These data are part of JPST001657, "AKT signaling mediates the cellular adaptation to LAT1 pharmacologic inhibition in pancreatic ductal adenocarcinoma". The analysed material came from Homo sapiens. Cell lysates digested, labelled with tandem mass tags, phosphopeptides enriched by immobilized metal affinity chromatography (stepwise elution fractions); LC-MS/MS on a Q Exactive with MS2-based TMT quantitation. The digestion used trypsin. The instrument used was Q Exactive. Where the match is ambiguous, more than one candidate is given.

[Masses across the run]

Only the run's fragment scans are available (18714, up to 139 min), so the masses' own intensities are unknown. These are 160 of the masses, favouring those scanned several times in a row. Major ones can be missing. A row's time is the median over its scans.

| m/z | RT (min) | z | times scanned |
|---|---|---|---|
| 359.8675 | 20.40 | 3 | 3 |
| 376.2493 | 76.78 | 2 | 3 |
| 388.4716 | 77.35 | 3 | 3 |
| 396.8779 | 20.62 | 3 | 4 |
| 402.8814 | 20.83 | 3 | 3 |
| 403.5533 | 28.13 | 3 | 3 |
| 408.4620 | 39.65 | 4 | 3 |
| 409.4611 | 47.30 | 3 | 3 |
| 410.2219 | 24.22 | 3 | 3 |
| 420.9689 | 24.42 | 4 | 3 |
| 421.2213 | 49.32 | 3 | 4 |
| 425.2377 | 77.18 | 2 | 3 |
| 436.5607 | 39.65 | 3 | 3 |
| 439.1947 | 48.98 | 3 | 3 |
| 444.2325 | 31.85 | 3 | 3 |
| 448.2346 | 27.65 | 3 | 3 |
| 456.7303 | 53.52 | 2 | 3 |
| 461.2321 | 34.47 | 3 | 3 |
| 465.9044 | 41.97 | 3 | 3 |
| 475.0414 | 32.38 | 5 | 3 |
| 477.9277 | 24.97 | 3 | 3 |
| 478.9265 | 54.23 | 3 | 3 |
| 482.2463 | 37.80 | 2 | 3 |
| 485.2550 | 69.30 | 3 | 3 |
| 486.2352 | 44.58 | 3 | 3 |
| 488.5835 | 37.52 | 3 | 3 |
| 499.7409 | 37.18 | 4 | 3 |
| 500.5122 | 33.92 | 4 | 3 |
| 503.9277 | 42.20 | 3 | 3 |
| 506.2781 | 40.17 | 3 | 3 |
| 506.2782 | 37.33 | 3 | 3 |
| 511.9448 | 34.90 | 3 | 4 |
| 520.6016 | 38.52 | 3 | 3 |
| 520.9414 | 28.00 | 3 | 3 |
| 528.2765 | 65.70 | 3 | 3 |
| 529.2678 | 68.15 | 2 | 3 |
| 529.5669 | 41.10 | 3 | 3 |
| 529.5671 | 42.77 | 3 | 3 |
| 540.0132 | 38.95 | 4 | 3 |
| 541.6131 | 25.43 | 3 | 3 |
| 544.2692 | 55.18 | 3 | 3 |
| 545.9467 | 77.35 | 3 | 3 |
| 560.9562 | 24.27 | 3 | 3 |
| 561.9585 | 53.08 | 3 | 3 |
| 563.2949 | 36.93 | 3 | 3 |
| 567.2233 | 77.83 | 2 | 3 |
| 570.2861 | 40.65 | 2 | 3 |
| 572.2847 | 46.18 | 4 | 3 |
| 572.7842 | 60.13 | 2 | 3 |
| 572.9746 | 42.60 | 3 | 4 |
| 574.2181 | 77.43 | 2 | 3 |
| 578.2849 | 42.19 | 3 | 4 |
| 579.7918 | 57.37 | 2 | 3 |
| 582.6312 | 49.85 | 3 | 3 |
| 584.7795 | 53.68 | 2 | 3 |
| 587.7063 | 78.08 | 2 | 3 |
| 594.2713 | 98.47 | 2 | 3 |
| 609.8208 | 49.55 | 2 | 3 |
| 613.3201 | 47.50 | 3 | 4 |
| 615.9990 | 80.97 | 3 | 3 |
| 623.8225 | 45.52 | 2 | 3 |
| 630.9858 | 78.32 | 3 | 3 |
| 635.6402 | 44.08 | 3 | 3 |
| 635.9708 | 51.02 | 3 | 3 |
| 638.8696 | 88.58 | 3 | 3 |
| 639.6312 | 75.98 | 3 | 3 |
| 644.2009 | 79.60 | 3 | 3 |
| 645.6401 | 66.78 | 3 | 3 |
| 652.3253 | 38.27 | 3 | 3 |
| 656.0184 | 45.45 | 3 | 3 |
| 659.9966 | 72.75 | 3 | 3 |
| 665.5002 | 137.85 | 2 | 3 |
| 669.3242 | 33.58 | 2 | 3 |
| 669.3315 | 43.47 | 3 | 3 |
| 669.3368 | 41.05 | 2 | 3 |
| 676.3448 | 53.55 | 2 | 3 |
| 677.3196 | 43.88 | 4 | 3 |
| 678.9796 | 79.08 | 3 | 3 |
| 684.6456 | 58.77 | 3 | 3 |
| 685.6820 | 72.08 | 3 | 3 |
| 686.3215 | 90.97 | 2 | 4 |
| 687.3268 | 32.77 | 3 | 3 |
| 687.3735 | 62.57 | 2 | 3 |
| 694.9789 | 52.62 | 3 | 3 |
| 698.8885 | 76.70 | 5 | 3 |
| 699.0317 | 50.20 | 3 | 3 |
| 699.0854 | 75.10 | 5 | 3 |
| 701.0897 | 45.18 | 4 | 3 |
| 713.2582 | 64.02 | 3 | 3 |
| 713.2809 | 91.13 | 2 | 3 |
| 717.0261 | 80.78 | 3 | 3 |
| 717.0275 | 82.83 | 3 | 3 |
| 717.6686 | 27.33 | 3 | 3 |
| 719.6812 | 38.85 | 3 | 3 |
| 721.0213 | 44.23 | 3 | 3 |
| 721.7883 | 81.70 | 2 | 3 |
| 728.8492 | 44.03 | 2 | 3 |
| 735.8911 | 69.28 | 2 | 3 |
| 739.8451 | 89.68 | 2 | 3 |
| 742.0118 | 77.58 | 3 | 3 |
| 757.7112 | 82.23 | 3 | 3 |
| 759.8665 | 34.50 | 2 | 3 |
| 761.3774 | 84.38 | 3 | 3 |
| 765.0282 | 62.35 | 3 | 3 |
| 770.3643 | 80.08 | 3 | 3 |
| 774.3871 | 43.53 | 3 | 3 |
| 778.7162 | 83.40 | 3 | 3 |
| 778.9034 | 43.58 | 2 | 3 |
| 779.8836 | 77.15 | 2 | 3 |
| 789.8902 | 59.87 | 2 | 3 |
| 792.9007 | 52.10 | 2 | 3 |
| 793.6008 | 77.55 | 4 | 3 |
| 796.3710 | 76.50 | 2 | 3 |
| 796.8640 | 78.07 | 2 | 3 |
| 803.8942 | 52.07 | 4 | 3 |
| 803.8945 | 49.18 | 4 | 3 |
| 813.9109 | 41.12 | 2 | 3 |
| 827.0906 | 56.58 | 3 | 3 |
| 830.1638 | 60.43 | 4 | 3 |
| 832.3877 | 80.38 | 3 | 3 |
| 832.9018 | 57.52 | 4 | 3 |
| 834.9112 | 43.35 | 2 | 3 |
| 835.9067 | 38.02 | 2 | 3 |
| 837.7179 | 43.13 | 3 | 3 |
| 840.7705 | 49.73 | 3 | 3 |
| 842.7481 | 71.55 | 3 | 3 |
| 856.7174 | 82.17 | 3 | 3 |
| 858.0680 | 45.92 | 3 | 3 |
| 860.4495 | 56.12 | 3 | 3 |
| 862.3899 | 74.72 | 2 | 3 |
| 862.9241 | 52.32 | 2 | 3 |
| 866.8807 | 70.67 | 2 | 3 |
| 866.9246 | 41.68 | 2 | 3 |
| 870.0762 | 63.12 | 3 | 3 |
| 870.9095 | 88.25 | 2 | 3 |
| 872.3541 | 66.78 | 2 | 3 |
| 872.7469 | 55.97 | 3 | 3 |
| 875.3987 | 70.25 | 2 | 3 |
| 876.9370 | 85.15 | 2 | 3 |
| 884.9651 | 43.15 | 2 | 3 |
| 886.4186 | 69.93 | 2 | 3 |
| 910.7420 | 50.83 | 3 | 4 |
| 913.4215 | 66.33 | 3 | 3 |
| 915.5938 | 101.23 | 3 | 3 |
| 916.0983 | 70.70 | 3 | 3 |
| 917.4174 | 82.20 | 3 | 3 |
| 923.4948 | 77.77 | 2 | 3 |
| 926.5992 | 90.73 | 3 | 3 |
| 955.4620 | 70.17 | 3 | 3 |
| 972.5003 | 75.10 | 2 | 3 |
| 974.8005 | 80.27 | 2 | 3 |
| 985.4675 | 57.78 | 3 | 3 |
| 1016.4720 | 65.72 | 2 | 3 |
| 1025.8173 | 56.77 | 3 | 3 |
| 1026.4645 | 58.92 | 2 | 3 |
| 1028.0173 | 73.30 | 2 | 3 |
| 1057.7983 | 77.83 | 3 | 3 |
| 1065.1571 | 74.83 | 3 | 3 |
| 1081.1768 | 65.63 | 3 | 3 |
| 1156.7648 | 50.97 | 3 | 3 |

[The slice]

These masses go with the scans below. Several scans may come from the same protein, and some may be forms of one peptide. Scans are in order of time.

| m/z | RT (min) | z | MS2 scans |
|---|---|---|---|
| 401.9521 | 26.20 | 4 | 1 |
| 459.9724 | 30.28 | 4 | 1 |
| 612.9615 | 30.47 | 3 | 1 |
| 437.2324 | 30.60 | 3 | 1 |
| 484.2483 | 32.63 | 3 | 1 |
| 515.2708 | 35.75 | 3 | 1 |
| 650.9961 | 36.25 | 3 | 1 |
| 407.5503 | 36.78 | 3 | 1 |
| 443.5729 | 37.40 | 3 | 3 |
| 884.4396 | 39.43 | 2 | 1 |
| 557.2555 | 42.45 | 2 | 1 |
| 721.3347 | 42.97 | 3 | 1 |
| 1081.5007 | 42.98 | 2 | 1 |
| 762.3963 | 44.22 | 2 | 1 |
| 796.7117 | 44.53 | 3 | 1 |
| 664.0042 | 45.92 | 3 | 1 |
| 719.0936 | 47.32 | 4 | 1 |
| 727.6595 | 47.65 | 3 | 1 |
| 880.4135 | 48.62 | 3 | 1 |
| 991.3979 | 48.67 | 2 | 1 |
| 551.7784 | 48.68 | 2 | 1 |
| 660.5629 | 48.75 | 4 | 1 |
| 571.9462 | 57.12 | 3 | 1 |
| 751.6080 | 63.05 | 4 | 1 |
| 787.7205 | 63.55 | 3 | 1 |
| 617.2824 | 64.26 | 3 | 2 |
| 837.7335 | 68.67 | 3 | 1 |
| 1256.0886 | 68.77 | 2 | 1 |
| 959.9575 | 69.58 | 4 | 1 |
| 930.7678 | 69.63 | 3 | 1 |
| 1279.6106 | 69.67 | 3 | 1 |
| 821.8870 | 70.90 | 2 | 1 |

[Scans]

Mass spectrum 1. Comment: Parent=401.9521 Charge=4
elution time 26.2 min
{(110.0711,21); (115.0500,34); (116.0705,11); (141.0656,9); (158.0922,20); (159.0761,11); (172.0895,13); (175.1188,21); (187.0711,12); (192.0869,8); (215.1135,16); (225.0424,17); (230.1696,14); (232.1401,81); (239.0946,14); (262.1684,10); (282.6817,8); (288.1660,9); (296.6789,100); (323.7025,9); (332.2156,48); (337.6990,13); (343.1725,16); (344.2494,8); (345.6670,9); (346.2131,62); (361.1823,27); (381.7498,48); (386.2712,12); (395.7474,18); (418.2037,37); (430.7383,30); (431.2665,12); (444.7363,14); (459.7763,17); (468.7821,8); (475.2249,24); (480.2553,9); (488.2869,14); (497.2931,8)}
Likeliest peptide: (+229.16)-RHS(+79.97)VVAGGGGGEGR, probability 99%
Peak labels: b3-H3PO4(2+) = 296.6789, y2 = 232.1401, b4-H3PO4(2+) = 346.2131, y4 = 418.2037, int GG = 115.0500, y3 = 361.1823, y5 = 475.2249, y1 = 175.1188, immonium H = 110.0711, y1-NH3 = 158.0922, b5-H3PO4(2+) = 395.7474, b7-H3PO4(2+) = 459.7763, y3-H2O = 343.1725, y2-NH3 = 215.1135, cleaved tag = 230.1696, b5(2+) = 444.7363, b8-H3PO4(2+) = 488.2869, y3-H2O(2+) = 172.0895, b1 = 386.2712, b6-H3PO4(2+) = 431.2665, int GE = 187.0711, int GE-CO = 159.0761, b2(2+) = 262.1684, b6(2+) = 480.2553, b3(2+) = 345.6670

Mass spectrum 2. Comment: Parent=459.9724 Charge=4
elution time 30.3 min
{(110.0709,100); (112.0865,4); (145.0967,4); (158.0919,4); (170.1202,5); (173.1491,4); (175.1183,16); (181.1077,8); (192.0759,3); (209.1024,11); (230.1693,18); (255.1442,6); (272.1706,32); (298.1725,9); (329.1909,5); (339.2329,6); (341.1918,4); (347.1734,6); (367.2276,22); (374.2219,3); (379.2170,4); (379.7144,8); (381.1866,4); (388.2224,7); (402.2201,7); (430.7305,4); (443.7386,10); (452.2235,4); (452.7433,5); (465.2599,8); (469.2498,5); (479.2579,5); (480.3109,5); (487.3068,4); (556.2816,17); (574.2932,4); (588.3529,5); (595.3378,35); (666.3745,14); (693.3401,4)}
Likeliest peptide: (+229.16)-HLDAHTAAHSQS(+79.97)PR, probability 98%
Peak labels: immonium H = 110.0709, b3 = 595.3378, y2 = 272.1706, b1 = 367.2276, cleaved tag = 230.1693, y5-H3PO4 = 556.2816, y1 = 175.1183, b4 = 666.3745, int AH = 209.1024, b6-H2O(2+) = 443.7386, b3(2+) = 298.1725, int AH-CO = 181.1077, b5(2+) = 402.2201, a1 = 339.2329, y2-NH3 = 255.1442, y6-H3PO4(2+) = 347.1734, b6(2+) = 452.7433, b7-H2O(2+) = 479.2579, y4-H3PO4 = 469.2498, b2 = 480.3109, y6-H3PO4 = 693.3401, y1-NH3 = 158.0919, int AHTA = 381.1866, y3-H3PO4 = 341.1918, immonium R-NH3 = 112.0865

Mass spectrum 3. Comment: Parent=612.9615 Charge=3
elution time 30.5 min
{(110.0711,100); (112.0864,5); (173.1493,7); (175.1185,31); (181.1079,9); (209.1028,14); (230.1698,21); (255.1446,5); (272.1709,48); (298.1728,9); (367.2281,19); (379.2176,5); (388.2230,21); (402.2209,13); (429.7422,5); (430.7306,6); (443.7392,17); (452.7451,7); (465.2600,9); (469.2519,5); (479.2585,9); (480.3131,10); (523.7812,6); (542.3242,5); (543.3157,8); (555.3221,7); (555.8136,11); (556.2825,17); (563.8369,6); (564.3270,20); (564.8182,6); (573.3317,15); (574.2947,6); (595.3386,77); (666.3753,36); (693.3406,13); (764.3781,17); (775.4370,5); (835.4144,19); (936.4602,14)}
Same neutral mass as scan 2, in a different charge state and at about the same time. Shared peaks include that scan's b2, b3, b3(2+), b4, b5(2+), b6(2+), y1 and y2.
Likeliest peptide: (+229.16)-HLDAHTAAHSQS(+79.97)PR, probability 98%
Peak labels: immonium H = 110.0711, b3 = 595.3386, y2 = 272.1709, b4 = 666.3753, y1 = 175.1185, cleaved tag = 230.1698, y8-H3PO4 = 835.4144, b1 = 367.2281, b6-H2O(2+) = 443.7392, y5-H3PO4 = 556.2825, y7-H3PO4 = 764.3781, y9-H3PO4 = 936.4602, int AH = 209.1028, y6-H3PO4 = 693.3406, b5(2+) = 402.2209, b2 = 480.3131, b7-H2O(2+) = 479.2585, int AH-CO = 181.1079, b3(2+) = 298.1728, b6(2+) = 452.7451, b8(2+) = 523.7812, y4-H3PO4 = 469.2519, y2-NH3 = 255.1446, immonium R-NH3 = 112.0864

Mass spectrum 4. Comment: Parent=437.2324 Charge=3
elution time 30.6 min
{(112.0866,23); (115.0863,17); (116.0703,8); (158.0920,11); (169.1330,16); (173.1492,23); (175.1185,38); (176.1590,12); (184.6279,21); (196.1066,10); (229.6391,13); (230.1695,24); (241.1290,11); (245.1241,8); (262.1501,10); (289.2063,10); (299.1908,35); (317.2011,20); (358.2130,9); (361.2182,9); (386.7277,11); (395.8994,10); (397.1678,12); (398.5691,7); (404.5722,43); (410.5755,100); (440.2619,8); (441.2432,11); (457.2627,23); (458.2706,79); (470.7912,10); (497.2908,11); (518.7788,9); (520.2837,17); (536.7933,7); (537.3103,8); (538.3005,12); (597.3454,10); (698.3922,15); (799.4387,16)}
Likeliest peptide: (+229.16)-S(+79.97)PTTRPVSR, probability 98%
Peak labels: y4 = 458.2706, precursor-H3PO4(3+) = 404.5722, y1 = 175.1185, cleaved tag = 230.1695, immonium R-NH3 = 112.0866, y8(2+) = 457.2627, y7-NH3 = 799.4387, y6-NH3 = 698.3922, y4(2+) = 229.6391, b1 = 397.1678, y1-NH3 = 158.0920, b3-H3PO4 = 497.2908, y4-NH3 = 441.2432, y5-NH3 = 597.3454, y2 = 262.1501, y3 = 361.2182, y6(2+) = 358.2130, y2-NH3 = 245.1241, y4-H2O = 440.2619

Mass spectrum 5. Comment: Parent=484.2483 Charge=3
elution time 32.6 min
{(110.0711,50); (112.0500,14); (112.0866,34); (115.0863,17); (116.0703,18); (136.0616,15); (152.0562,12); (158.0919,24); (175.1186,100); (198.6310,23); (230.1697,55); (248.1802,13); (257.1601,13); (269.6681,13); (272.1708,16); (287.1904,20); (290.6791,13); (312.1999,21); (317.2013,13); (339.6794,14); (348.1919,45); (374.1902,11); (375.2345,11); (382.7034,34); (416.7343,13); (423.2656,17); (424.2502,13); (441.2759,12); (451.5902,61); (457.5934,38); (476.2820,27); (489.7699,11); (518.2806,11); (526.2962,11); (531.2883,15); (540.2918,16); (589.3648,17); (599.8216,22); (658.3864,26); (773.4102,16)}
Likeliest peptide: (+229.16)-GHRDS(+79.97)ITTVR, probability 99%
Peak labels: y1 = 175.1186, precursor-H3PO4(3+) = 451.5902, cleaved tag = 230.1697, immonium H = 110.0711, b4(2+) = 348.1919, immonium R-NH3 = 112.0866, b5-H3PO4(2+) = 382.7034, y4 = 476.2820, y6-H3PO4 = 658.3864, y1-NH3 = 158.0919, b1 = 287.1904, y5 = 589.3648, b8-H3PO4(2+) = 540.2918, y7-H3PO4 = 773.4102, b4-NH3(2+) = 339.6794, b2 = 424.2502, y2-NH3 = 257.1601, b3(2+) = 290.6791, y3 = 375.2345, b7-H3PO4(2+) = 489.7699

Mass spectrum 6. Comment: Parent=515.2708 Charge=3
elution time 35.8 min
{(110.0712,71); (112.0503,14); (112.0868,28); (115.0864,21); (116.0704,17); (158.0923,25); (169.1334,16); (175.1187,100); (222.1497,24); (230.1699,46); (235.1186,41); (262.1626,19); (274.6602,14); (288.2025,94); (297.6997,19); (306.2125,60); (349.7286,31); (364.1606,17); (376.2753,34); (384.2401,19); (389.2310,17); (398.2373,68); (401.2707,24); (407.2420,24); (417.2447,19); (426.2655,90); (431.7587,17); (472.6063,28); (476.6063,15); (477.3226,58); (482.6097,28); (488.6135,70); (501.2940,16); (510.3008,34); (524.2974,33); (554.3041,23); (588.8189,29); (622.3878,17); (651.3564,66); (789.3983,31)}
Likeliest peptide: (+229.16)-GRPVSS(+79.97)PHELR, probability 90% / (+229.16)-GRPVS(+79.97)SPHELR, probability 5%
Too few site-determining ions to place the modification firmly.
Peak labels under the best match: y1 = 175.1187, y2 = 288.2025, b2-NH3 = 426.2655, immonium H = 110.0712, b6-H3PO4(2+) = 398.2373, y5 = 651.3564, cleaved tag = 230.1699, int PH = 235.1186, precursor-H3PO4(3+) = 482.6097, immonium R-NH3 = 112.0868, y1-NH3 = 158.0923, b2(2+) = 222.1497, y4 = 554.3041, y3 = 417.2447, b3-NH3(2+) = 262.1626, int PHE = 364.1606, b4-NH3 = 622.3878

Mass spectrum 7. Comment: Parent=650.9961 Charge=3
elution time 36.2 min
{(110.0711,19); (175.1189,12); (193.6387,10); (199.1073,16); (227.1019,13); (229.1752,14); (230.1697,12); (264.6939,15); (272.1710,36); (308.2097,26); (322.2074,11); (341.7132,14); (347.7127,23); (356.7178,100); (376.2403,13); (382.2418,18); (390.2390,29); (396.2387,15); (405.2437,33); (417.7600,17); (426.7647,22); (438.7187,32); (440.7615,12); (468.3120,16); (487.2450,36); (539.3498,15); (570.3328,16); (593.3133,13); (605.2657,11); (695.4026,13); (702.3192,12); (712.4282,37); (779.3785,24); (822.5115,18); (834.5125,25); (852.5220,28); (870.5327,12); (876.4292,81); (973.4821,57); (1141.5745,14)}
Likeliest peptide: (+229.16)-RVASS(+79.97)PAPPEGPSHPR, probability 99%
Peak labels: b5-H3PO4(2+) = 356.7178, y8 = 876.4292, y9 = 973.4821, b5-H3PO4 = 712.4282, y9(2+) = 487.2450, y2 = 272.1710, b6-H3PO4(2+) = 405.2437, y8(2+) = 438.7187, y7 = 779.3785, immonium H = 110.0711, int PE-CO = 199.1073, b2-NH3 = 468.3120, b3-NH3 = 539.3498, y11 = 1141.5745, int PE = 227.1019, y5 = 593.3133, cleaved tag = 230.1697, y1 = 175.1189, b7-H3PO4(2+) = 440.7615, b4(2+) = 322.2074, int PEGPSH = 605.2657, b1(2+) = 193.6387

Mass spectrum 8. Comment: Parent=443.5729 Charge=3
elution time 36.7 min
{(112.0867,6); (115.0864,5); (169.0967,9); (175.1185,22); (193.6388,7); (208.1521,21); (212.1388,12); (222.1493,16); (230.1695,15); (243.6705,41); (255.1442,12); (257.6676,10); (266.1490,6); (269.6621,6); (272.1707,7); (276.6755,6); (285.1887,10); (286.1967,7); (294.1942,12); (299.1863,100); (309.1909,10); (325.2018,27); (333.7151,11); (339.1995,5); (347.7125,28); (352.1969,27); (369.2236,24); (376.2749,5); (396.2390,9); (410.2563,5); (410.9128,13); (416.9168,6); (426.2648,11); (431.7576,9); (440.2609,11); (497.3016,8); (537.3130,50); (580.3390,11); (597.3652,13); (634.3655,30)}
Likeliest peptide: (+229.16)-RGAT(+79.97)PPAPPR, probability 99%
Peak labels: b4-H3PO4(2+) = 299.1863, y5 = 537.3130, y6 = 634.3655, b5-H3PO4(2+) = 347.7125, y3-NH3 = 352.1969, y3 = 369.2236, y1 = 175.1185, b2(2+) = 222.1493, cleaved tag = 230.1695, b4-H3PO4 = 597.3652, precursor-H3PO4(3+) = 410.9128, y2-NH3 = 255.1442, b2-NH3 = 426.2648, y4 = 440.2609, b3(2+) = 257.6676, b6-H3PO4(2+) = 396.2390, b7-H3PO4(2+) = 431.7576, int PA = 169.0967, b3-NH3 = 497.3016, b1(2+) = 193.6388, y2 = 272.1707, immonium R-NH3 = 112.0867, int PPA = 266.1490

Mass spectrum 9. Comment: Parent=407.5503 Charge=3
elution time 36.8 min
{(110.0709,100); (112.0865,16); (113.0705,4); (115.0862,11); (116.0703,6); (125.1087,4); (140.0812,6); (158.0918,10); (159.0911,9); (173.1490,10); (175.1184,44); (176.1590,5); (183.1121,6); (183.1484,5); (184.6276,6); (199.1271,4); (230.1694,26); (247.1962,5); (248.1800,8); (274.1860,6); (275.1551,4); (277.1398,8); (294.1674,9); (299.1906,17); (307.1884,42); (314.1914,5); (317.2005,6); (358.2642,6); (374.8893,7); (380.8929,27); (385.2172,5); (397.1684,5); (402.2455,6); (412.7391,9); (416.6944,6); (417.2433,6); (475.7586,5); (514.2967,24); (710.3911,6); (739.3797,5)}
Likeliest peptide: (+229.16)-S(+79.97)PGRPLER, probability 99%
Peak labels: y1 = 175.1184, cleaved tag = 230.1694, y4 = 514.2967, immonium R-NH3 = 112.0865, y1-NH3 = 158.0918, y7(2+) = 412.7391, precursor-H3PO4(3+) = 374.8893, y3 = 417.2433, y6-NH3 = 710.3911, b1 = 397.1684

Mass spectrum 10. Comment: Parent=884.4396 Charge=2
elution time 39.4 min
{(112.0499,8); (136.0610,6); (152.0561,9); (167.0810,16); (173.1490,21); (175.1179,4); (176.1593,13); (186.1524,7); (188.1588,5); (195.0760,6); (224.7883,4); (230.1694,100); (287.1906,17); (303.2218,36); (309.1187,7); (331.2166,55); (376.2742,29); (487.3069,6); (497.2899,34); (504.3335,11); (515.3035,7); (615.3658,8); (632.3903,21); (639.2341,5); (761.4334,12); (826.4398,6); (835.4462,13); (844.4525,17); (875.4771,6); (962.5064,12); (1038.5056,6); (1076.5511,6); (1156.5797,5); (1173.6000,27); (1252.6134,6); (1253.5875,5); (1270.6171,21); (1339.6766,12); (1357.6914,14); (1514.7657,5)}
Likeliest peptide: (+229.16)-TPS(+79.97)PNSNEQQK(+229.16), probability 98%
Peak labels: cleaved tag = 230.1694, b1 = 331.2166, a1 = 303.2218, b3-H3PO4 = 497.2899, y1 = 376.2742, y8 = 1173.6000, y3 = 632.3903, precursor-H3PO4(2+) = 835.4462, y6 = 962.5064, y10-H3PO4 = 1339.6766, y4 = 761.4334, y2 = 504.3335, y3-NH3 = 615.3658, y2-NH3 = 487.3069, b8-H3PO4 = 1038.5056, y5 = 875.4771, y7 = 1076.5511, y8-NH3 = 1156.5797

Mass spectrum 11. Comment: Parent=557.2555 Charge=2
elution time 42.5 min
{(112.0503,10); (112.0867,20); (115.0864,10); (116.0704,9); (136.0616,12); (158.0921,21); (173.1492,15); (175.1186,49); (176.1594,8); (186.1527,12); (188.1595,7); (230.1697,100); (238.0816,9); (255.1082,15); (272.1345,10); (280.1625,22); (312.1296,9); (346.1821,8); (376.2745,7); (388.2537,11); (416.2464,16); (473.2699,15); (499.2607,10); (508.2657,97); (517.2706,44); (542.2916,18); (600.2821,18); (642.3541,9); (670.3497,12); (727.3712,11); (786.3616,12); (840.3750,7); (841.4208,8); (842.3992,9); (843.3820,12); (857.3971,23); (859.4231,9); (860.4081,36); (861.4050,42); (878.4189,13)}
Likeliest peptide: (+229.16)-WGS(+79.97)QGNR, probability 99%
Peak labels: cleaved tag = 230.1697, precursor-H3PO4(2+) = 508.2657, y1 = 175.1186, y1-NH3 = 158.0921, immonium R-NH3 = 112.0867, y6-H3PO4 = 600.2821, b3-H3PO4 = 542.2916, b1 = 416.2464, b2 = 473.2699, b4-H3PO4 = 670.3497, a1 = 388.2537, b5-H3PO4 = 727.3712, y2-NH3 = 272.1345, y3 = 346.1821, b6-H3PO4 = 841.4208

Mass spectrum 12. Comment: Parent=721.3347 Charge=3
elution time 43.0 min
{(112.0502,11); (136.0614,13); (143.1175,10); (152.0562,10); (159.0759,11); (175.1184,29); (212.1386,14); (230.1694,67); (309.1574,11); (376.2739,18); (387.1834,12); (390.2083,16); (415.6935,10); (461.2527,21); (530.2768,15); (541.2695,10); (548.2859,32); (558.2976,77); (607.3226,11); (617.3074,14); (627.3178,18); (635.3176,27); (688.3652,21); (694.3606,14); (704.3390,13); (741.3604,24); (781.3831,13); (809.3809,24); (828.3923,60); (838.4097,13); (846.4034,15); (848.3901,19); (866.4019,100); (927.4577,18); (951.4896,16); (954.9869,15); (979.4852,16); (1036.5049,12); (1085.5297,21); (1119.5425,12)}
Likeliest peptide: (+229.16)-SSGSSSSGLGTVSNS(+79.97)PASQR, probability 99%
Peak labels: b8 = 866.4019, y5 = 558.2976, cleaved tag = 230.1694, y8-H3PO4 = 828.3923, b4 = 548.2859, y1 = 175.1184, b5 = 635.3176, y7-H3PO4 = 741.3604, b7 = 809.3809, b3 = 461.2527, y11-H3PO4 = 1085.5297, b8-H2O = 848.3901, y6-H3PO4 = 627.3178, y9-H3PO4 = 927.4577, y3 = 390.2083, b9 = 979.4852, a9 = 951.4896, b4-H2O = 530.2768, b5-H2O = 617.3074, a8 = 838.4097, a7 = 781.3831, b6-H2O = 704.3390, b10 = 1036.5049, b11-H2O = 1119.5425, a5 = 607.3226, int GT = 159.0759, y5-NH3 = 541.2695

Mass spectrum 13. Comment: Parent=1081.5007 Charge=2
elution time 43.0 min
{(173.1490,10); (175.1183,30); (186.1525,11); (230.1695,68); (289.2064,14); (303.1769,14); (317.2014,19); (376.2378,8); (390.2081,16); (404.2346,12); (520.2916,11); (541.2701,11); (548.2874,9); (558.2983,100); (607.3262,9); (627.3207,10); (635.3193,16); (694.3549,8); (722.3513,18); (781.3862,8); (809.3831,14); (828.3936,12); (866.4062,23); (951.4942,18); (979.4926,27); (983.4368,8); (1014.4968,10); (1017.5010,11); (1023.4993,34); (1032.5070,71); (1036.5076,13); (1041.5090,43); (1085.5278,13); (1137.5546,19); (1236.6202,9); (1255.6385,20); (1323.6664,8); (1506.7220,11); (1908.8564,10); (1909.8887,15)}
The same neutral mass as scan 12, at another charge and at about the same time. Shared peaks include that scan's b5, b7, b8, b9, b10, y1, y3 and y5.
Likeliest peptide: (+229.16)-SSGSSSSGLGTVSNS(+79.97)PASQR, probability 99%
Peak labels: y5 = 558.2983, precursor-H3PO4(2+) = 1032.5070, cleaved tag = 230.1695, y1 = 175.1183, b9 = 979.4926, b8 = 866.4062, y13-H3PO4 = 1255.6385, b11 = 1137.5546, b1 = 317.2014, b6 = 722.3513, a9 = 951.4942, b5 = 635.3193, y3 = 390.2081, b7 = 809.3831, y2 = 303.1769, a1 = 289.2064, b10 = 1036.5076, y11-H3PO4 = 1085.5278, b2 = 404.2346, y8-H3PO4 = 828.3936, b15-H3PO4 = 1506.7220, a4 = 520.2916, y5-NH3 = 541.2701, y6-H3PO4 = 627.3207, b12 = 1236.6202, b4 = 548.2874, a5 = 607.3262, a7 = 781.3862, b13 = 1323.6664, a6 = 694.3549, a2 = 376.2378

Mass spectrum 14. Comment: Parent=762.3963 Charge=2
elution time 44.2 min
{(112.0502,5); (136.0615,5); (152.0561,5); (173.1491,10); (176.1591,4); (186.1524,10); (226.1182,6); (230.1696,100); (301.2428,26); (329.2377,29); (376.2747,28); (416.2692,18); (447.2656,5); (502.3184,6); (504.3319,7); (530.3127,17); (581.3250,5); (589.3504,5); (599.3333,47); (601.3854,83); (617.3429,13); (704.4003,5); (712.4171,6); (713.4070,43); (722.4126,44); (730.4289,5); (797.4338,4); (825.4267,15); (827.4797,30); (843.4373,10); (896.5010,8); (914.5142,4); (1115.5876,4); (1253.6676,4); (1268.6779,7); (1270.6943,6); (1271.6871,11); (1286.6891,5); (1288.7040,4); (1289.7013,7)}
Likeliest peptide: (+229.16)-VSNS(+79.97)PEPQK(+229.16), probability 99%
Peak labels: cleaved tag = 230.1696, y3 = 601.3854, b4-H3PO4 = 599.3333, precursor-H3PO4(2+) = 713.4070, y5 = 827.4797, b1 = 329.2377, y1 = 376.2747, a1 = 301.2428, b2 = 416.2692, b3 = 530.3127, b6-H3PO4 = 825.4267, y6-H3PO4 = 896.5010, y2 = 504.3319, y4-H2O = 712.4171, a3 = 502.3184, int PQ = 226.1182, y4 = 730.4289

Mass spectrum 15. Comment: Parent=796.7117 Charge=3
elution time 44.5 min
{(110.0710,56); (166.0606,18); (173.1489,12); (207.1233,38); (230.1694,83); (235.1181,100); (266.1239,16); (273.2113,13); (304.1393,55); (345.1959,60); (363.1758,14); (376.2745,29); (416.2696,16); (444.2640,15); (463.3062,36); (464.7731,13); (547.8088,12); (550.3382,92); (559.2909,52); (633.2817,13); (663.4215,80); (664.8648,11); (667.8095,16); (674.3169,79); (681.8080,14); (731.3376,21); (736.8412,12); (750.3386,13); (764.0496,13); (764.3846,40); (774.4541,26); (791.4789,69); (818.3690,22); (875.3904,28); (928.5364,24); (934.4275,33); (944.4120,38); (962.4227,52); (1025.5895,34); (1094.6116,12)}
Likeliest peptide: (+229.16)-DVDDGSGSPHS(+79.97)PHQLSSK(+229.16), probability 99%
Peak labels: int PH = 235.1181, y3 = 550.3382, cleaved tag = 230.1694, y4 = 663.4215, b4 = 674.3169, y5 = 791.4789, b1 = 345.1959, immonium H = 110.0710, b3 = 559.2909, b8 = 962.4227, b8-H2O = 944.4120, int PH-CO = 207.1233, y2 = 463.3062, y7 = 1025.5895, a8 = 934.4275, y1 = 376.2745, b7 = 875.3904, y5-NH3 = 774.4541, y6 = 928.5364, b6 = 818.3690, b5 = 731.3376, int HQ = 266.1239, a2 = 416.2696, b2 = 444.2640, b12-H3PO4(2+) = 681.8080, int PHQ = 363.1758, b11-H3PO4(2+) = 633.2817, precursor-H3PO4(3+) = 764.0496, y6(2+) = 464.7731, b13-H3PO4(2+) = 750.3386, y8-H3PO4(2+) = 547.8088, y8-H3PO4 = 1094.6116, y10-H3PO4(2+) = 664.8648

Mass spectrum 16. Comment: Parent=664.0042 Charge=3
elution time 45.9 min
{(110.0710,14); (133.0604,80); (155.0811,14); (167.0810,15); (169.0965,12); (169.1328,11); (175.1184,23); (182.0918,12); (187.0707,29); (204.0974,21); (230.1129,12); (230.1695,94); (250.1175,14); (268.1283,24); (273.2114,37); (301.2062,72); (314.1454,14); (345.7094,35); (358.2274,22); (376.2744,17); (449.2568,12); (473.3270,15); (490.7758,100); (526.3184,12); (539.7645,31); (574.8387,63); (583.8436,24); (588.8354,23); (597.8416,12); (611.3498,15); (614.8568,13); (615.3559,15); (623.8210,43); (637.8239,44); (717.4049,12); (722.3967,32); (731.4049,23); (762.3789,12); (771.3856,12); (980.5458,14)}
Likeliest peptide: (+229.16)-APQAGSRT(+79.97)PVPSTVQAN, probability 80% / (+229.16)-APQAGS(+79.97)RTPVPSTVQAN, probability 10%
Too few site-determining ions to place the modification firmly.
Peak labels under the best match: b8-H3PO4(2+) = 490.7758, cleaved tag = 230.1695, y1 = 133.0604, b1 = 301.2062, b10(2+) = 637.8239, a1 = 273.2114, b8(2+) = 539.7645, y2-NH3 = 187.0707, b10-H3PO4(2+) = 588.8354, b13-H3PO4(2+) = 731.4049, y2 = 204.0974, y3-H2O = 314.1454, b8-H3PO4 = 980.5458, b13-H2O(2+) = 771.3856, b3 = 526.3184, b7(2+) = 449.2568

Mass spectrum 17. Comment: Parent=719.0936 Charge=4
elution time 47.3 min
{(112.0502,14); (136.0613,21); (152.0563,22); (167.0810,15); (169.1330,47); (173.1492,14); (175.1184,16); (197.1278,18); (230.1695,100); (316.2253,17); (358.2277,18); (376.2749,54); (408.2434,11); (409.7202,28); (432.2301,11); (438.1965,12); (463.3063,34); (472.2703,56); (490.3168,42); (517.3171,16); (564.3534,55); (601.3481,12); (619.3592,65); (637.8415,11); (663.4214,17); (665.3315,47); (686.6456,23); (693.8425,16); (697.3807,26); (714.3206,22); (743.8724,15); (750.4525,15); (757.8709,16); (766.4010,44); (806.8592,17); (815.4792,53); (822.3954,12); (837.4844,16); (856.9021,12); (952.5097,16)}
Likeliest peptide: (+229.16)-STVT(+79.97)GERQSGDGQESTEPVENK(+229.16), probability 60% / (+229.16)-STVTGERQS(+79.97)GDGQESTEPVENK(+229.16), probability 25%
Too few site-determining ions to place the modification firmly.
Peak labels under the best match: cleaved tag = 230.1695, y3 = 619.3592, y1 = 376.2749, y5 = 815.4792, b11-H3PO4(2+) = 665.3315, y2 = 490.3168, b11(2+) = 714.3206, b13(2+) = 806.8592, b12-H3PO4(2+) = 693.8425, b3 = 517.3171, b13-H3PO4(2+) = 757.8709, b14-H3PO4(2+) = 822.3954, y3-H2O = 601.3481, y5(2+) = 408.2434

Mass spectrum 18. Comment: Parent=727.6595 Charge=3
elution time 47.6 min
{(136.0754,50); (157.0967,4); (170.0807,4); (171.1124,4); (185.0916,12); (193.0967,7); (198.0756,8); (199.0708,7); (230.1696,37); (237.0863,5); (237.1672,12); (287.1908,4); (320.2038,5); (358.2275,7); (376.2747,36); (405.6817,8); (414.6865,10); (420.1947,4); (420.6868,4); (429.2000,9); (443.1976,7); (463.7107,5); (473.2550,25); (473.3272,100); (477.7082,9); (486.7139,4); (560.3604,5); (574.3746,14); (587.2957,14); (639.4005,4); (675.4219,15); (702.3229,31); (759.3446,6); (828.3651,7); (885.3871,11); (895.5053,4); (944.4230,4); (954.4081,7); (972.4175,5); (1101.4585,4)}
Likeliest peptide: (+229.16)-GADNDGS(+79.97)GSESGYTTPK(+229.16), probability 90%
Peak labels: y2 = 473.3272, immonium Y = 136.0754, cleaved tag = 230.1696, y1 = 376.2747, b5 = 702.3229, b3 = 473.2550, y4 = 675.4219, b4 = 587.2957, y3 = 574.3746, y2(2+) = 237.1672, b8-H3PO4 = 885.3871, b2 = 358.2275, b7-H3PO4 = 828.3651, b6 = 759.3446, b9-H3PO4 = 972.4175, b1 = 287.1908, b10-H3PO4 = 1101.4585, y6 = 895.5053

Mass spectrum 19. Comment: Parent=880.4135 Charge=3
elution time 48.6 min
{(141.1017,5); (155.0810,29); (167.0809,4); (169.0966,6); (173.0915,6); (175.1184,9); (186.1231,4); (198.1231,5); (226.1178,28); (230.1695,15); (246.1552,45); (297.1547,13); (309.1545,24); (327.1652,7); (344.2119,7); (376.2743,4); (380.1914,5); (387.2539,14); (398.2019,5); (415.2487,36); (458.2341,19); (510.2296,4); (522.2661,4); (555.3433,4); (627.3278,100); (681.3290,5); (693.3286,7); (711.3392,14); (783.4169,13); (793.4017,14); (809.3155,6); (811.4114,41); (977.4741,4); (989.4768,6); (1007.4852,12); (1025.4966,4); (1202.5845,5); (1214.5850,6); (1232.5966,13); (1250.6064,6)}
Likeliest peptide: (+229.16)-GGAPDPSPGATATPGAPAQPSS(+79.97)PDAR, probability 75% / (+229.16)-GGAPDPSPGATATPGAPAQPS(+79.97)SPDAR, probability 10%
Too few site-determining ions to place the modification firmly.
Peak labels under the best match: b5 = 627.3278, y2 = 246.1552, b7 = 811.4114, b3 = 415.2487, int PG = 155.0810, int QP = 226.1178, y4 = 458.2341, cleaved tag = 230.1695, y7-H3PO4 = 711.3392, a3 = 387.2539, b7-H2O = 793.4017, int PAQ = 297.1547, y13-H3PO4 = 1232.5966, a7 = 783.4169, y10-H3PO4 = 1007.4852, y1 = 175.1184, b2 = 344.2119, int PGAT = 327.1652, int AT = 173.0915, int AP = 169.0966, y7 = 809.3155, int QP-CO = 198.1231, int AP-CO = 141.1017, int PGATA = 398.2019, int PGAPAQ = 522.2661

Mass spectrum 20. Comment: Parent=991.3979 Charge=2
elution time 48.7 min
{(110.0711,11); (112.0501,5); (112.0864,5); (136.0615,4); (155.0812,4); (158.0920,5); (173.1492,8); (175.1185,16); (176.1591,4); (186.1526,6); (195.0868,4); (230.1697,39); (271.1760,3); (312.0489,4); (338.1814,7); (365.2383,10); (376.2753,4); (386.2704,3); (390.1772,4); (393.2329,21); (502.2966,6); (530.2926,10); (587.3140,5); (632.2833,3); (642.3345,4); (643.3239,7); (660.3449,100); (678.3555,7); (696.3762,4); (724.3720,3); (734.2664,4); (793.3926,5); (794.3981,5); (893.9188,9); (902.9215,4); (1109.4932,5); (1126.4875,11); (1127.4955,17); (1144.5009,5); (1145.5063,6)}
Likeliest peptide: (+229.16)-YHGHS(+79.97)MSDPGVS(+79.97)YR, probability 75% / (+229.16)-YHGHSMS(+79.97)DPGVS(+79.97)YR, probability 25%
Too few site-determining ions to place the modification firmly.
Peak labels under the best match: y6-H3PO4 = 660.3449, cleaved tag = 230.1697, b1 = 393.2329, y1 = 175.1185, b8-H3PO4 = 1126.4875, immonium H = 110.0711, a1 = 365.2383, b2 = 530.2926, y2 = 338.1814, a2 = 502.2966, b3 = 587.3140, y1-NH3 = 158.0920, immonium R-NH3 = 112.0864, b5-H3PO4 iso1 = 794.3981, b5-H3PO4 = 793.3926, int PG = 155.0812, int HG = 195.0868, a4 = 696.3762, b4 = 724.3720

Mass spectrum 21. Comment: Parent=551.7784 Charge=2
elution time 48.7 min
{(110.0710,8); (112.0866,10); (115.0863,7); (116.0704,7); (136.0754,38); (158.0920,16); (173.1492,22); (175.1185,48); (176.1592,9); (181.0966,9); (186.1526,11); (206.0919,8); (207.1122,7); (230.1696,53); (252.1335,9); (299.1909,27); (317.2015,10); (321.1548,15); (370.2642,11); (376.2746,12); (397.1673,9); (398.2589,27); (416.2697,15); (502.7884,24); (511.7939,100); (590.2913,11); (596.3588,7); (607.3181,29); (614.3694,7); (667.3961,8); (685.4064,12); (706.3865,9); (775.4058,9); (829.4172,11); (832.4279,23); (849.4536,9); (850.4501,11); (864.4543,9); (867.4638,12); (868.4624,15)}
Likeliest peptide: (+229.16)-S(+79.97)VPTAYR, probability 98%
Peak labels: cleaved tag = 230.1696, y1 = 175.1185, immonium Y = 136.0754, y5 = 607.3181, b2-H3PO4 = 398.2589, precursor-H3PO4(2+) = 502.7884, y1-NH3 = 158.0920, y2-NH3 = 321.1548, y5-NH3 = 590.2913, immonium R-NH3 = 112.0866, y6 = 706.3865, b1 = 397.1673, b5-H3PO4 = 667.3961, b4-H3PO4 = 596.3588

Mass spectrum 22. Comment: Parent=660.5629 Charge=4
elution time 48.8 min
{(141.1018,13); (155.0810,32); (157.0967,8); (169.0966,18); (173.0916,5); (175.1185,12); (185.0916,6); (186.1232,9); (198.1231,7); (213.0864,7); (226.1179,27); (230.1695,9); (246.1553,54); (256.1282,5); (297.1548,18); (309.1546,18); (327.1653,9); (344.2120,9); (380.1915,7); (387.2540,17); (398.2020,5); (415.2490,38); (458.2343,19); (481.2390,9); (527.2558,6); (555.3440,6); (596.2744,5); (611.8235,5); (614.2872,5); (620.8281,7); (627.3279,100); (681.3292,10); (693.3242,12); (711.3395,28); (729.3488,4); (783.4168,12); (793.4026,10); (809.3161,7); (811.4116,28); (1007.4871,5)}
Likeliest peptide: (+229.16)-GGAPDPSPGATATPGAPAQPSS(+79.97)PDAR, probability 85%
Peak labels: b5 = 627.3279, y2 = 246.1553, b3 = 415.2490, int PG = 155.0810, b7 = 811.4116, y7-H3PO4 = 711.3395, int QP = 226.1179, y4 = 458.2343, int AP = 169.0966, int PAQ = 297.1548, a3 = 387.2540, int AP-CO = 141.1018, y1 = 175.1185, a7 = 783.4168, b7-H2O = 793.4026, b2 = 344.2120, int PGAT = 327.1653, cleaved tag = 230.1695, int PAQPS = 481.2390, int PS-CO = 157.0967, y7 = 809.3161, int PD = 213.0864, int QP-CO = 198.1231, int PS = 185.0916, y5-H3PO4 = 527.2558, int TPG = 256.1282, y10-H3PO4 = 1007.4871, y6-H3PO4 = 614.2872, int AT = 173.0916, int PGATA = 398.2020

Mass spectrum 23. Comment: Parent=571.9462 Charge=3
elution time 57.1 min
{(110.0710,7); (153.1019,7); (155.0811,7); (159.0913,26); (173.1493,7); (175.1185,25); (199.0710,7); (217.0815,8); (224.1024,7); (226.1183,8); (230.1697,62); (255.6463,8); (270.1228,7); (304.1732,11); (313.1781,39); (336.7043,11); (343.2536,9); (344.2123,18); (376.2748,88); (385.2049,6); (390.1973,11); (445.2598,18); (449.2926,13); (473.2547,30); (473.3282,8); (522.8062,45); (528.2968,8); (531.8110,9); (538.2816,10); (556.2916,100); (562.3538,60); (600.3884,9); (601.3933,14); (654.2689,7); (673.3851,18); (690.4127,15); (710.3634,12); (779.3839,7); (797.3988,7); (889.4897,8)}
Likeliest peptide: (+229.16)-GGET(+79.97)PGSEQWK(+229.16), probability 99%
Peak labels: b4-H3PO4 = 556.2916, y1 = 376.2748, cleaved tag = 230.1697, y2 = 562.3538, b3 = 473.2547, immonium W = 159.0913, b2 = 344.2123, a3 = 445.2598, y3-NH3 = 673.3851, y3 = 690.4127, b6-H3PO4 = 710.3634, int SE = 217.0815, b4 = 654.2689, int SE-H2O = 199.0710, int PG = 155.0811, b7-H3PO4 = 797.3988

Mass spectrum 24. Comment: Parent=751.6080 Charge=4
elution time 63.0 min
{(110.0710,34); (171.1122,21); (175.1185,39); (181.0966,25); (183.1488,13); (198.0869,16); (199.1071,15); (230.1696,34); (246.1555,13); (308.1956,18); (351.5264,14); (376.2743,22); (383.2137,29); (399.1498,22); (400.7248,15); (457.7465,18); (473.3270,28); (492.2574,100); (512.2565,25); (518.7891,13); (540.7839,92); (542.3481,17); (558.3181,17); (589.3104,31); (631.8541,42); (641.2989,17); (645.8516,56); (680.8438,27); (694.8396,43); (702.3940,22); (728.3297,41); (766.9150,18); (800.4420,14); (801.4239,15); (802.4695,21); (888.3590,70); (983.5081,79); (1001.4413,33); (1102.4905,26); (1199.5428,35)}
Likeliest peptide: (+229.16)-GRDLENS(+79.97)PPLIESSPTLC(+57.02)SEEHAR, probability 99%
Peak labels: b7-H3PO4(2+) = 492.2574, b8-H3PO4(2+) = 540.7839, b7-H3PO4 = 983.5081, y7 = 888.3590, b10-H3PO4(2+) = 645.8516, b10(2+) = 694.8396, y6 = 728.3297, y1 = 175.1185, y10 = 1199.5428, immonium H = 110.0710, cleaved tag = 230.1696, y8 = 1001.4413, b9-H3PO4(2+) = 589.3104, y3 = 383.2137, y9 = 1102.4905, int PT-H2O = 181.0966, y4 = 512.2565, b11-H3PO4(2+) = 702.3940, int PT-CO = 171.1122, b6(2+) = 457.7465, b12-H3PO4(2+) = 766.9150, int PPL = 308.1956, y5 = 641.2989, b3 = 558.3181, int PT = 199.1071, b5(2+) = 400.7248, b5 = 800.4420, y2 = 246.1555

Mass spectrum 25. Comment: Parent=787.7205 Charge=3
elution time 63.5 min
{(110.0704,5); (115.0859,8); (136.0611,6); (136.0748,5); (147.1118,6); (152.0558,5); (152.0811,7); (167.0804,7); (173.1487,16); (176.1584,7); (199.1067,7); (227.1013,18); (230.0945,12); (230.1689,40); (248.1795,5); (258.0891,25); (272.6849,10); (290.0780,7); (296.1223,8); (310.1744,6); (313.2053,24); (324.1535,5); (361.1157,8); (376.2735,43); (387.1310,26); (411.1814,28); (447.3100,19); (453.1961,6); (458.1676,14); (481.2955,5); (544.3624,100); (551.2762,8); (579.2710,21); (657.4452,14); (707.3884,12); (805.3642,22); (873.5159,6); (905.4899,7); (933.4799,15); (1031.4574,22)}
Likeliest peptide: (+229.16)-T(+79.97)PAPEPEPC(+57.02)EASELPAK(+229.16), probability 99%
Peak labels: y3 = 544.3624, y1 = 376.2735, cleaved tag = 230.1689, b1 = 411.1814, int EPC(+57.02) = 387.1310, int PC(+57.02) = 258.0891, b5 = 805.3642, b7 = 1031.4574, b3 = 579.2710, y2 = 447.3100, int PE = 227.1013, b7-H3PO4 = 933.4799, y4 = 657.4452, int PC(+57.02)EA = 458.1676, int PC(+57.02)-CO = 230.0945, b5-H3PO4 = 707.3884, y3(2+) = 272.6849, a3 = 551.2762, int C(+57.02)EA = 361.1157, int C(+57.02)E = 290.0780, int PE-CO = 199.1067, int PEPE = 453.1961, y6 = 873.5159, b3-H3PO4 = 481.2955, int PEP = 324.1535

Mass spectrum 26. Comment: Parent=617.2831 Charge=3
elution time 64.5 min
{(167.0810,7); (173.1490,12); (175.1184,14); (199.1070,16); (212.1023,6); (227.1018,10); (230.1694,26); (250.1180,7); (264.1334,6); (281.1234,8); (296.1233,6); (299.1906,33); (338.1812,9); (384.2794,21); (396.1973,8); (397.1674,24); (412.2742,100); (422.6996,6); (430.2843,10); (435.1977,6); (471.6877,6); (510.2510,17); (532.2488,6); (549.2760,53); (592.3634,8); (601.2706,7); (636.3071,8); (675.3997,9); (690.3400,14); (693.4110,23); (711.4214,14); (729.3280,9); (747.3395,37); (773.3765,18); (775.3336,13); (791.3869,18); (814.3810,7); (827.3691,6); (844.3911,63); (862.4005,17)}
Likeliest peptide: (+229.16)-S(+79.97)LPTTVPES(+79.97)PNYR, probability 85% / (+229.16)-S(+79.97)LPT(+79.97)TVPESPNYR, probability 10%
Too few site-determining ions to place the modification firmly.
Peak labels under the best match: b2-H3PO4 = 412.2742, y7-H3PO4 = 844.3911, y4 = 549.2760, y6-H3PO4 = 747.3395, cleaved tag = 230.1694, b1 = 397.1674, b5-H2O = 791.3869, b2 = 510.2510, int PT = 199.1070, y1 = 175.1184, b4-H2O = 690.3400, b5-H3PO4 = 711.4214, int PE = 227.1018, y2 = 338.1812, y3-NH3 = 435.1977, int PN = 212.1023, y4-NH3 = 532.2488, y7(2+) = 471.6877, y7-H3PO4(2+) = 422.6996

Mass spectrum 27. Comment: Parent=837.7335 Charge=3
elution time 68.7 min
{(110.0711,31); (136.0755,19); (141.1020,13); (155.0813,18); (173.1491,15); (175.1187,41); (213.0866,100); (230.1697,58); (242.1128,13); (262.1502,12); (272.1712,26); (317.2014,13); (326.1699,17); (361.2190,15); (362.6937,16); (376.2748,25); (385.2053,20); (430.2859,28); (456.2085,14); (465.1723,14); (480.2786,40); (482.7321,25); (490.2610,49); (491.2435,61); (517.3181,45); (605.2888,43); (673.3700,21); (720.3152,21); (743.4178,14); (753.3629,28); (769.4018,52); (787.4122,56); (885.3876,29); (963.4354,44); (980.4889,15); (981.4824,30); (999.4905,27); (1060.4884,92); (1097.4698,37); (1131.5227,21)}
Likeliest peptide: (+229.16)-SISS(+79.97)SNPDLAVAPGSVDDEVSR, probability 55% / (+229.16)-SISSS(+79.97)NPDLAVAPGSVDDEVSR, probability 40%
Too few site-determining ions to place the modification firmly.
Peak labels under the best match: int PD = 213.0866, y10 = 1060.4884, cleaved tag = 230.1697, b6-H3PO4 = 787.4122, y4 = 490.2610, b3 = 517.3181, y9 = 963.4354, y5 = 605.2888, y1 = 175.1187, b8 = 1097.4698, b6 = 885.3876, b2 = 430.2859, b8-H3PO4 = 999.4905, y6 = 720.3152, y11 = 1131.5227, b5-H3PO4 = 673.3700, int PG = 155.0813, int PDL = 326.1699, y3 = 361.2190, int PGSVD = 456.2085, b1 = 317.2014, int PGS = 242.1128, y2 = 262.1502

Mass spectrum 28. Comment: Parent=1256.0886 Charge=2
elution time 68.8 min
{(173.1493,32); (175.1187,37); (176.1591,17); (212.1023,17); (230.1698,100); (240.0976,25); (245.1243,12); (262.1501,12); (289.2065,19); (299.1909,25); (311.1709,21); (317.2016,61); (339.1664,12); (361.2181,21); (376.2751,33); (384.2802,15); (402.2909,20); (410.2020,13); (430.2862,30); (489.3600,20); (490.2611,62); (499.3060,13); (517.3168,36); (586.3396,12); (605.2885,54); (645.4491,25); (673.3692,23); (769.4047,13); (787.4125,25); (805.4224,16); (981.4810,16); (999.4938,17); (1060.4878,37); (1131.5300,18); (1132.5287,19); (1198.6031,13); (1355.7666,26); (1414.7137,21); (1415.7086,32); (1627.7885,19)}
Likeliest peptide: (+229.16)-SISS(+79.97)SNPDLAVAPGSVDDEVSR, probability 45% / (+229.16)-SISSS(+79.97)NPDLAVAPGSVDDEVSR, probability 45% / (+229.16)-SIS(+79.97)SSNPDLAVAPGSVDDEVSR, probability 5%
Too few site-determining ions to place the modification firmly.
Peak labels under the best match: cleaved tag = 230.1698, y4 = 490.2611, b1 = 317.2016, y5 = 605.2885, y1 = 175.1187, y10 = 1060.4878, b3 = 517.3168, y14 iso1 = 1415.7086, b2 = 430.2862, b6-H3PO4 = 787.4125, b5-H3PO4 = 673.3692, y14 = 1414.7137, y3 = 361.2181, a2 = 402.2909, a1 = 289.2065, y11 iso1 = 1132.5287, y11 = 1131.5300, int NP = 212.1023, b8-H3PO4 = 999.4938, b3-H2O = 499.3060, b4-H3PO4 = 586.3396, y2 = 262.1501, y2-NH3 = 245.1243

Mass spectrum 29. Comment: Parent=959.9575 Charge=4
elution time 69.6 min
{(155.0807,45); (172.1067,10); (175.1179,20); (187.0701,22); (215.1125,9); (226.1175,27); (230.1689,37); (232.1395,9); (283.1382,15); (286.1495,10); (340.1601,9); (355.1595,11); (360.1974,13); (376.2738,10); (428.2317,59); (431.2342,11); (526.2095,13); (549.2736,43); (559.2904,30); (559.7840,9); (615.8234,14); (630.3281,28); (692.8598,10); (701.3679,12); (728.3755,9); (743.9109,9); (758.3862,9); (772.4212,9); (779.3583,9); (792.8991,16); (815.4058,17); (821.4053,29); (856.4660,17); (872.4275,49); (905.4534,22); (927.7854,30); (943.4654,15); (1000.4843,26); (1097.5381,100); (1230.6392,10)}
Likeliest peptide: (+229.16)-ES(+79.97)PRPLQLPGAEGPAISDGEEGGGEPGAGGGAAGAAGAGR, probability 99%
Peak labels: y15 = 1097.5381, b2-H3PO4 = 428.2317, y12 = 872.4275, int PG = 155.0807, y15(2+) = 549.2736, cleaved tag = 230.1689, y7 = 559.2904, b13(2+) = 821.4053, y8 = 630.3281, int PGA = 226.1175, y14 = 1000.4843, b15(2+) = 905.4534, int EG = 187.0701, y1 = 175.1179, y11 = 815.4058, b15-H3PO4(2+) = 856.4660, b12(2+) = 792.8991, y13 = 943.4654, int PGAG = 283.1382, b8(2+) = 615.8234, b2 = 526.2095, y4 = 360.1974, y9 = 701.3679, y5 = 431.2342, int PGAE = 355.1595, b8 = 1230.6392, b10(2+) = 692.8598, y3-NH3 = 286.1495, y10 = 758.3862, y2 = 232.1395, b13-H3PO4(2+) = 772.4212, b12-H3PO4(2+) = 743.9109, b4 = 779.3583, y2-NH3 = 215.1125, int PGAGG = 340.1601, b11(2+) = 728.3755

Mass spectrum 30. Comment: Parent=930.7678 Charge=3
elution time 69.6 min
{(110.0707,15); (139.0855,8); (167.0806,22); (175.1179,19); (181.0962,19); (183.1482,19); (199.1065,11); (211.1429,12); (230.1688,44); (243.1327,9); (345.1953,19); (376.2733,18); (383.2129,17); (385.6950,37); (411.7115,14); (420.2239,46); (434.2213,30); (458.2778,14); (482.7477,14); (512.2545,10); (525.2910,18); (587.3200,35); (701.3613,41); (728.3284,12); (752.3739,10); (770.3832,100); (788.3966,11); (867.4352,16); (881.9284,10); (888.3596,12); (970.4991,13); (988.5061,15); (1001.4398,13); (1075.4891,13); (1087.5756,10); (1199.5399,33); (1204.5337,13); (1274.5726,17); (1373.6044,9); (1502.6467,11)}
Compared with scan 24, this peptide measures about 213.12 Da lighter. Shared peaks include scan 24's y1, y3, y4, y6, y7, y8 and y10. Moved by the same mass: scan 24's b3 to 345.1953 (b1 here), b5 to 587.3200 (b3 here).
Likeliest peptide: (+229.16)-DLENS(+79.97)PPLIESSPTLC(+57.02)SEEHAR, probability 99%
Peak labels: b5-H3PO4 = 770.3832, cleaved tag = 230.1688, b4 = 701.3613, b3 = 587.3200, y10 = 1199.5399, y1 = 175.1179, b1 = 345.1953, int PT-H2O = 181.0962, int PL-CO = 183.1482, y3 = 383.2129, b6-H3PO4 = 867.4352, immonium H = 110.0707, b2 = 458.2778, y8 = 1001.4398, y7 = 888.3596, int PL = 211.1429, y6 = 728.3284, y13 = 1502.6467, int PT = 199.1065, y4 = 512.2545, int LE = 243.1327, y12 = 1373.6044

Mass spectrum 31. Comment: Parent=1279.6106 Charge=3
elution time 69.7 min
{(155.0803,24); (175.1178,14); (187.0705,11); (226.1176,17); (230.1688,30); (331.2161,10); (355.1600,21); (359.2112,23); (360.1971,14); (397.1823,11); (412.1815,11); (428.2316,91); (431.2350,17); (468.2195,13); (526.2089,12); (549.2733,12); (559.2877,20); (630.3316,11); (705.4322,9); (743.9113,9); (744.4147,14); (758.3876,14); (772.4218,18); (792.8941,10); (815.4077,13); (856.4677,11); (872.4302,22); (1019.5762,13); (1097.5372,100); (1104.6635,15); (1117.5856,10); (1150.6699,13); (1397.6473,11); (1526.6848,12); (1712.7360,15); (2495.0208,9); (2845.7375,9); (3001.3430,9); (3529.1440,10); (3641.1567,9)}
The same neutral mass as scan 29, in a different charge state and at about the same time. Shared peaks include that scan's y5, y7, y8, y10, y11, y12, y15 and y15(2+).
Likeliest peptide: (+229.16)-ES(+79.97)PRPLQLPGAEGPAISDGEEGGGEPGAGGGAAGAAGAGR, probability 90%
Peak labels: y15 = 1097.5372, b2-H3PO4 = 428.2316, cleaved tag = 230.1688, int PG = 155.0803, b1 = 359.2112, y12 = 872.4302, int PGAE = 355.1600, y7 = 559.2877, b13-H3PO4(2+) = 772.4218, int PGA = 226.1176, y5 = 431.2350, y22 = 1712.7360, y10 = 758.3876, y1 = 175.1178, y4 = 360.1971, b12-H3PO4(2+) iso1 = 744.4147, y11 = 815.4077, b7-H3PO4 = 1019.5762, b2 = 526.2089, y20 = 1526.6848, y15(2+) = 549.2733, b15-H3PO4(2+) = 856.4677, y19 = 1397.6473, int EG = 187.0705, int PGAGGG = 397.1823, y8 = 630.3316, int PGAEG = 412.1815, b12(2+) = 792.8941, a1 = 331.2161, int PRPLQL = 705.4322, b12-H3PO4(2+) = 743.9113

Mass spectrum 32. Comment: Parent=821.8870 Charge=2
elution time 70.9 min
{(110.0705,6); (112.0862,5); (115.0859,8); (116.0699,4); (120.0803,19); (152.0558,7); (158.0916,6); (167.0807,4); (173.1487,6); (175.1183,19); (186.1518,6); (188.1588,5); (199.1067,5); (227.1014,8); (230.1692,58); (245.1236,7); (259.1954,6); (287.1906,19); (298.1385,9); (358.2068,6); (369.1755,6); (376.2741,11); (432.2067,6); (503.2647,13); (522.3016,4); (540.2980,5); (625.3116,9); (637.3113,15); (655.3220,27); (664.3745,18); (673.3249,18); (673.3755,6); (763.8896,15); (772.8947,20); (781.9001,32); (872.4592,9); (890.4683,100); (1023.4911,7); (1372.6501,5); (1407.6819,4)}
Likeliest peptide: (+229.16)-GPSS(+79.97)DPEAAFLSR, probability 75% / (+229.16)-GPS(+79.97)SDPEAAFLSR, probability 20%
Too few site-determining ions to place the modification firmly.
Peak labels under the best match: y8 = 890.4683, cleaved tag = 230.1692, b5-H3PO4 = 655.3220, precursor-H3PO4(2+) = 772.8947, y1 = 175.1183, immonium F = 120.0803, b1 = 287.1906, y6 = 664.3745, int PEA = 298.1385, y8-H2O = 872.4592, int PE = 227.1014, b9-H3PO4 = 1023.4911, y2-NH3 = 245.1236, a1 = 259.1954, y1-NH3 = 158.0916, int PEAA = 369.1755, y3-NH3 = 358.2068, immonium R-NH3 = 112.0862, int PE-CO = 199.1067, b4-H3PO4 = 540.2980, y4 = 522.3016

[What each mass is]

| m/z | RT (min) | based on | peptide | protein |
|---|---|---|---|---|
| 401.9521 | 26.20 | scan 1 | (+229.16)-RHS(+79.97)VVAGGGGGEGR | LARP1 |
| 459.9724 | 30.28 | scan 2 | (+229.16)-HLDAHTAAHSQS(+79.97)PR | SUN1 |
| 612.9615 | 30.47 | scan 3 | (+229.16)-HLDAHTAAHSQS(+79.97)PR | SUN1 |
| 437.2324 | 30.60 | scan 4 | (+229.16)-S(+79.97)PTTRPVSR | CIZ1 |
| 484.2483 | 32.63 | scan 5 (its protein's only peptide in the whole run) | (+229.16)-GHRDS(+79.97)ITTVR | WIPF2 (rests on one peptide) |
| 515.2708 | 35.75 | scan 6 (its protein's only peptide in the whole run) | (+229.16)-GRPVSS(+79.97)PHELR (site uncertain) | SPTY2D1 (rests on one peptide) |
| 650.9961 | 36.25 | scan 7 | (+229.16)-RVASS(+79.97)PAPPEGPSHPR | CIT |
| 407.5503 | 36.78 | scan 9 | (+229.16)-S(+79.97)PGRPLER | CIT |
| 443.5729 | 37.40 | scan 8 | (+229.16)-RGAT(+79.97)PPAPPR | SAMD1 |
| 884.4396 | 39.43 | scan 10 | (+229.16)-TPS(+79.97)PNSNEQQK(+229.16) | DEF6 |
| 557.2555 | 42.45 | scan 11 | (+229.16)-WGS(+79.97)QGNR | DEF6 |
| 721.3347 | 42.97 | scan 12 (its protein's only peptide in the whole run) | (+229.16)-SSGSSSSGLGTVSNS(+79.97)PASQR | PHF8 (rests on one peptide) |
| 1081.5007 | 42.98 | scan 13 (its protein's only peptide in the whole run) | (+229.16)-SSGSSSSGLGTVSNS(+79.97)PASQR | PHF8 (rests on one peptide) |
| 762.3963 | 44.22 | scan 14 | (+229.16)-VSNS(+79.97)PEPQK(+229.16) | SPAG9 |
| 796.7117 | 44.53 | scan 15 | (+229.16)-DVDDGSGSPHS(+79.97)PHQLSSK(+229.16) | WNK1 |
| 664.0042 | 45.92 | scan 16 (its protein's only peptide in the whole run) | (+229.16)-APQAGSRT(+79.97)PVPSTVQAN (site uncertain) | CDC42EP1 (rests on one peptide) |
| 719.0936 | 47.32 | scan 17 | (+229.16)-STVT(+79.97)GERQSGDGQESTEPVENK(+229.16) (uncertain) | CASC3, if the peptide is right |
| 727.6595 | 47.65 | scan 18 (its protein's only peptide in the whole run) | (+229.16)-GADNDGS(+79.97)GSESGYTTPK(+229.16) | NUFIP2 (rests on one peptide) |
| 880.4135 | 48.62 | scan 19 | (+229.16)-GGAPDPSPGATATPGAPAQPSS(+79.97)PDAR (site uncertain) | ZBTB7A |
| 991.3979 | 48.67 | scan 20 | (+229.16)-YHGHS(+79.97)MSDPGVS(+79.97)YR (site uncertain) | PDHA1 (or a close relative) |
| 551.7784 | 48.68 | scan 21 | (+229.16)-S(+79.97)VPTAYR | SFSWAP |
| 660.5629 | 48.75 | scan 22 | (+229.16)-GGAPDPSPGATATPGAPAQPSS(+79.97)PDAR | ZBTB7A |
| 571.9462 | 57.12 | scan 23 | (+229.16)-GGET(+79.97)PGSEQWK(+229.16) | SPAG9 |
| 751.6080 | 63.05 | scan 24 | (+229.16)-GRDLENS(+79.97)PPLIESSPTLC(+57.02)SEEHAR | PHLPP2 |
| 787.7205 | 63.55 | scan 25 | (+229.16)-T(+79.97)PAPEPEPC(+57.02)EASELPAK(+229.16) | CIZ1 |
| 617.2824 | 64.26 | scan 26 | (+229.16)-S(+79.97)LPTTVPES(+79.97)PNYR (site uncertain) | LARP1 |
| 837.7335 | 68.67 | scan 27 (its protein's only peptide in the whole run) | (+229.16)-SISS(+79.97)SNPDLAVAPGSVDDEVSR (site uncertain) | DOCK6 (rests on one peptide) |
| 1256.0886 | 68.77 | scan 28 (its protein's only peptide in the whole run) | (+229.16)-SISS(+79.97)SNPDLAVAPGSVDDEVSR (site uncertain) | DOCK6 (rests on one peptide) |
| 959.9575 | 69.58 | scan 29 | (+229.16)-ES(+79.97)PRPLQLPGAEGPAISDGEEGGGEPGAGGGAAGAAGAGR | LARP1 |
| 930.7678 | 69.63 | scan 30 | (+229.16)-DLENS(+79.97)PPLIESSPTLC(+57.02)SEEHAR | PHLPP2 |
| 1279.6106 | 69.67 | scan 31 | (+229.16)-ES(+79.97)PRPLQLPGAEGPAISDGEEGGGEPGAGGGAAGAAGAGR | LARP1 |
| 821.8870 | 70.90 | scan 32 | (+229.16)-GPSS(+79.97)DPEAAFLSR (site uncertain) | WNK1 |

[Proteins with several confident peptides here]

- Scans 1, 26, 29 and 31: 3 peptides of La-related protein 1 (LARP1, Q6PKG0). These scans cover residues 74-113, 766-778 and 1038-1051 of its 1096 residues.
- Scans 4 and 25: 2 peptides of Cip1-interacting zinc finger protein (CIZ1, Q9ULV3). These scans cover residues 244-260 and 838-846 of its 898 residues.
- Scans 7 and 9: 2 peptides of Citron Rho-interacting kinase (CIT, O14578). These scans cover residues 1936-1951 and 1971-1978 of its 2027 residues.
- Scans 10 and 11: 2 peptides of Differentially expressed in FDCP 6 homolog (DEF6, Q9H4E7). These scans cover residues 588-605 of its 631 residues.
- Scans 14 and 23: 2 peptides of C-Jun-amino-terminal kinase-interacting protein 4 (SPAG9, O60271). These scans cover residues 223-233 and 248-256 of its 1321 residues.
- Scans 15 and 32: 2 peptides of Serine/threonine-protein kinase WNK1 (WNK1, Q9H4A3). These scans cover residues 2009-2039 of its 2382 residues.
- Scans 24 and 30: 2 peptides of PH domain leucine-rich repeat-containing protein phosphatase 2 (PHLPP2, Q6ZVD8). These scans cover residues 1176-1199 of its 1323 residues.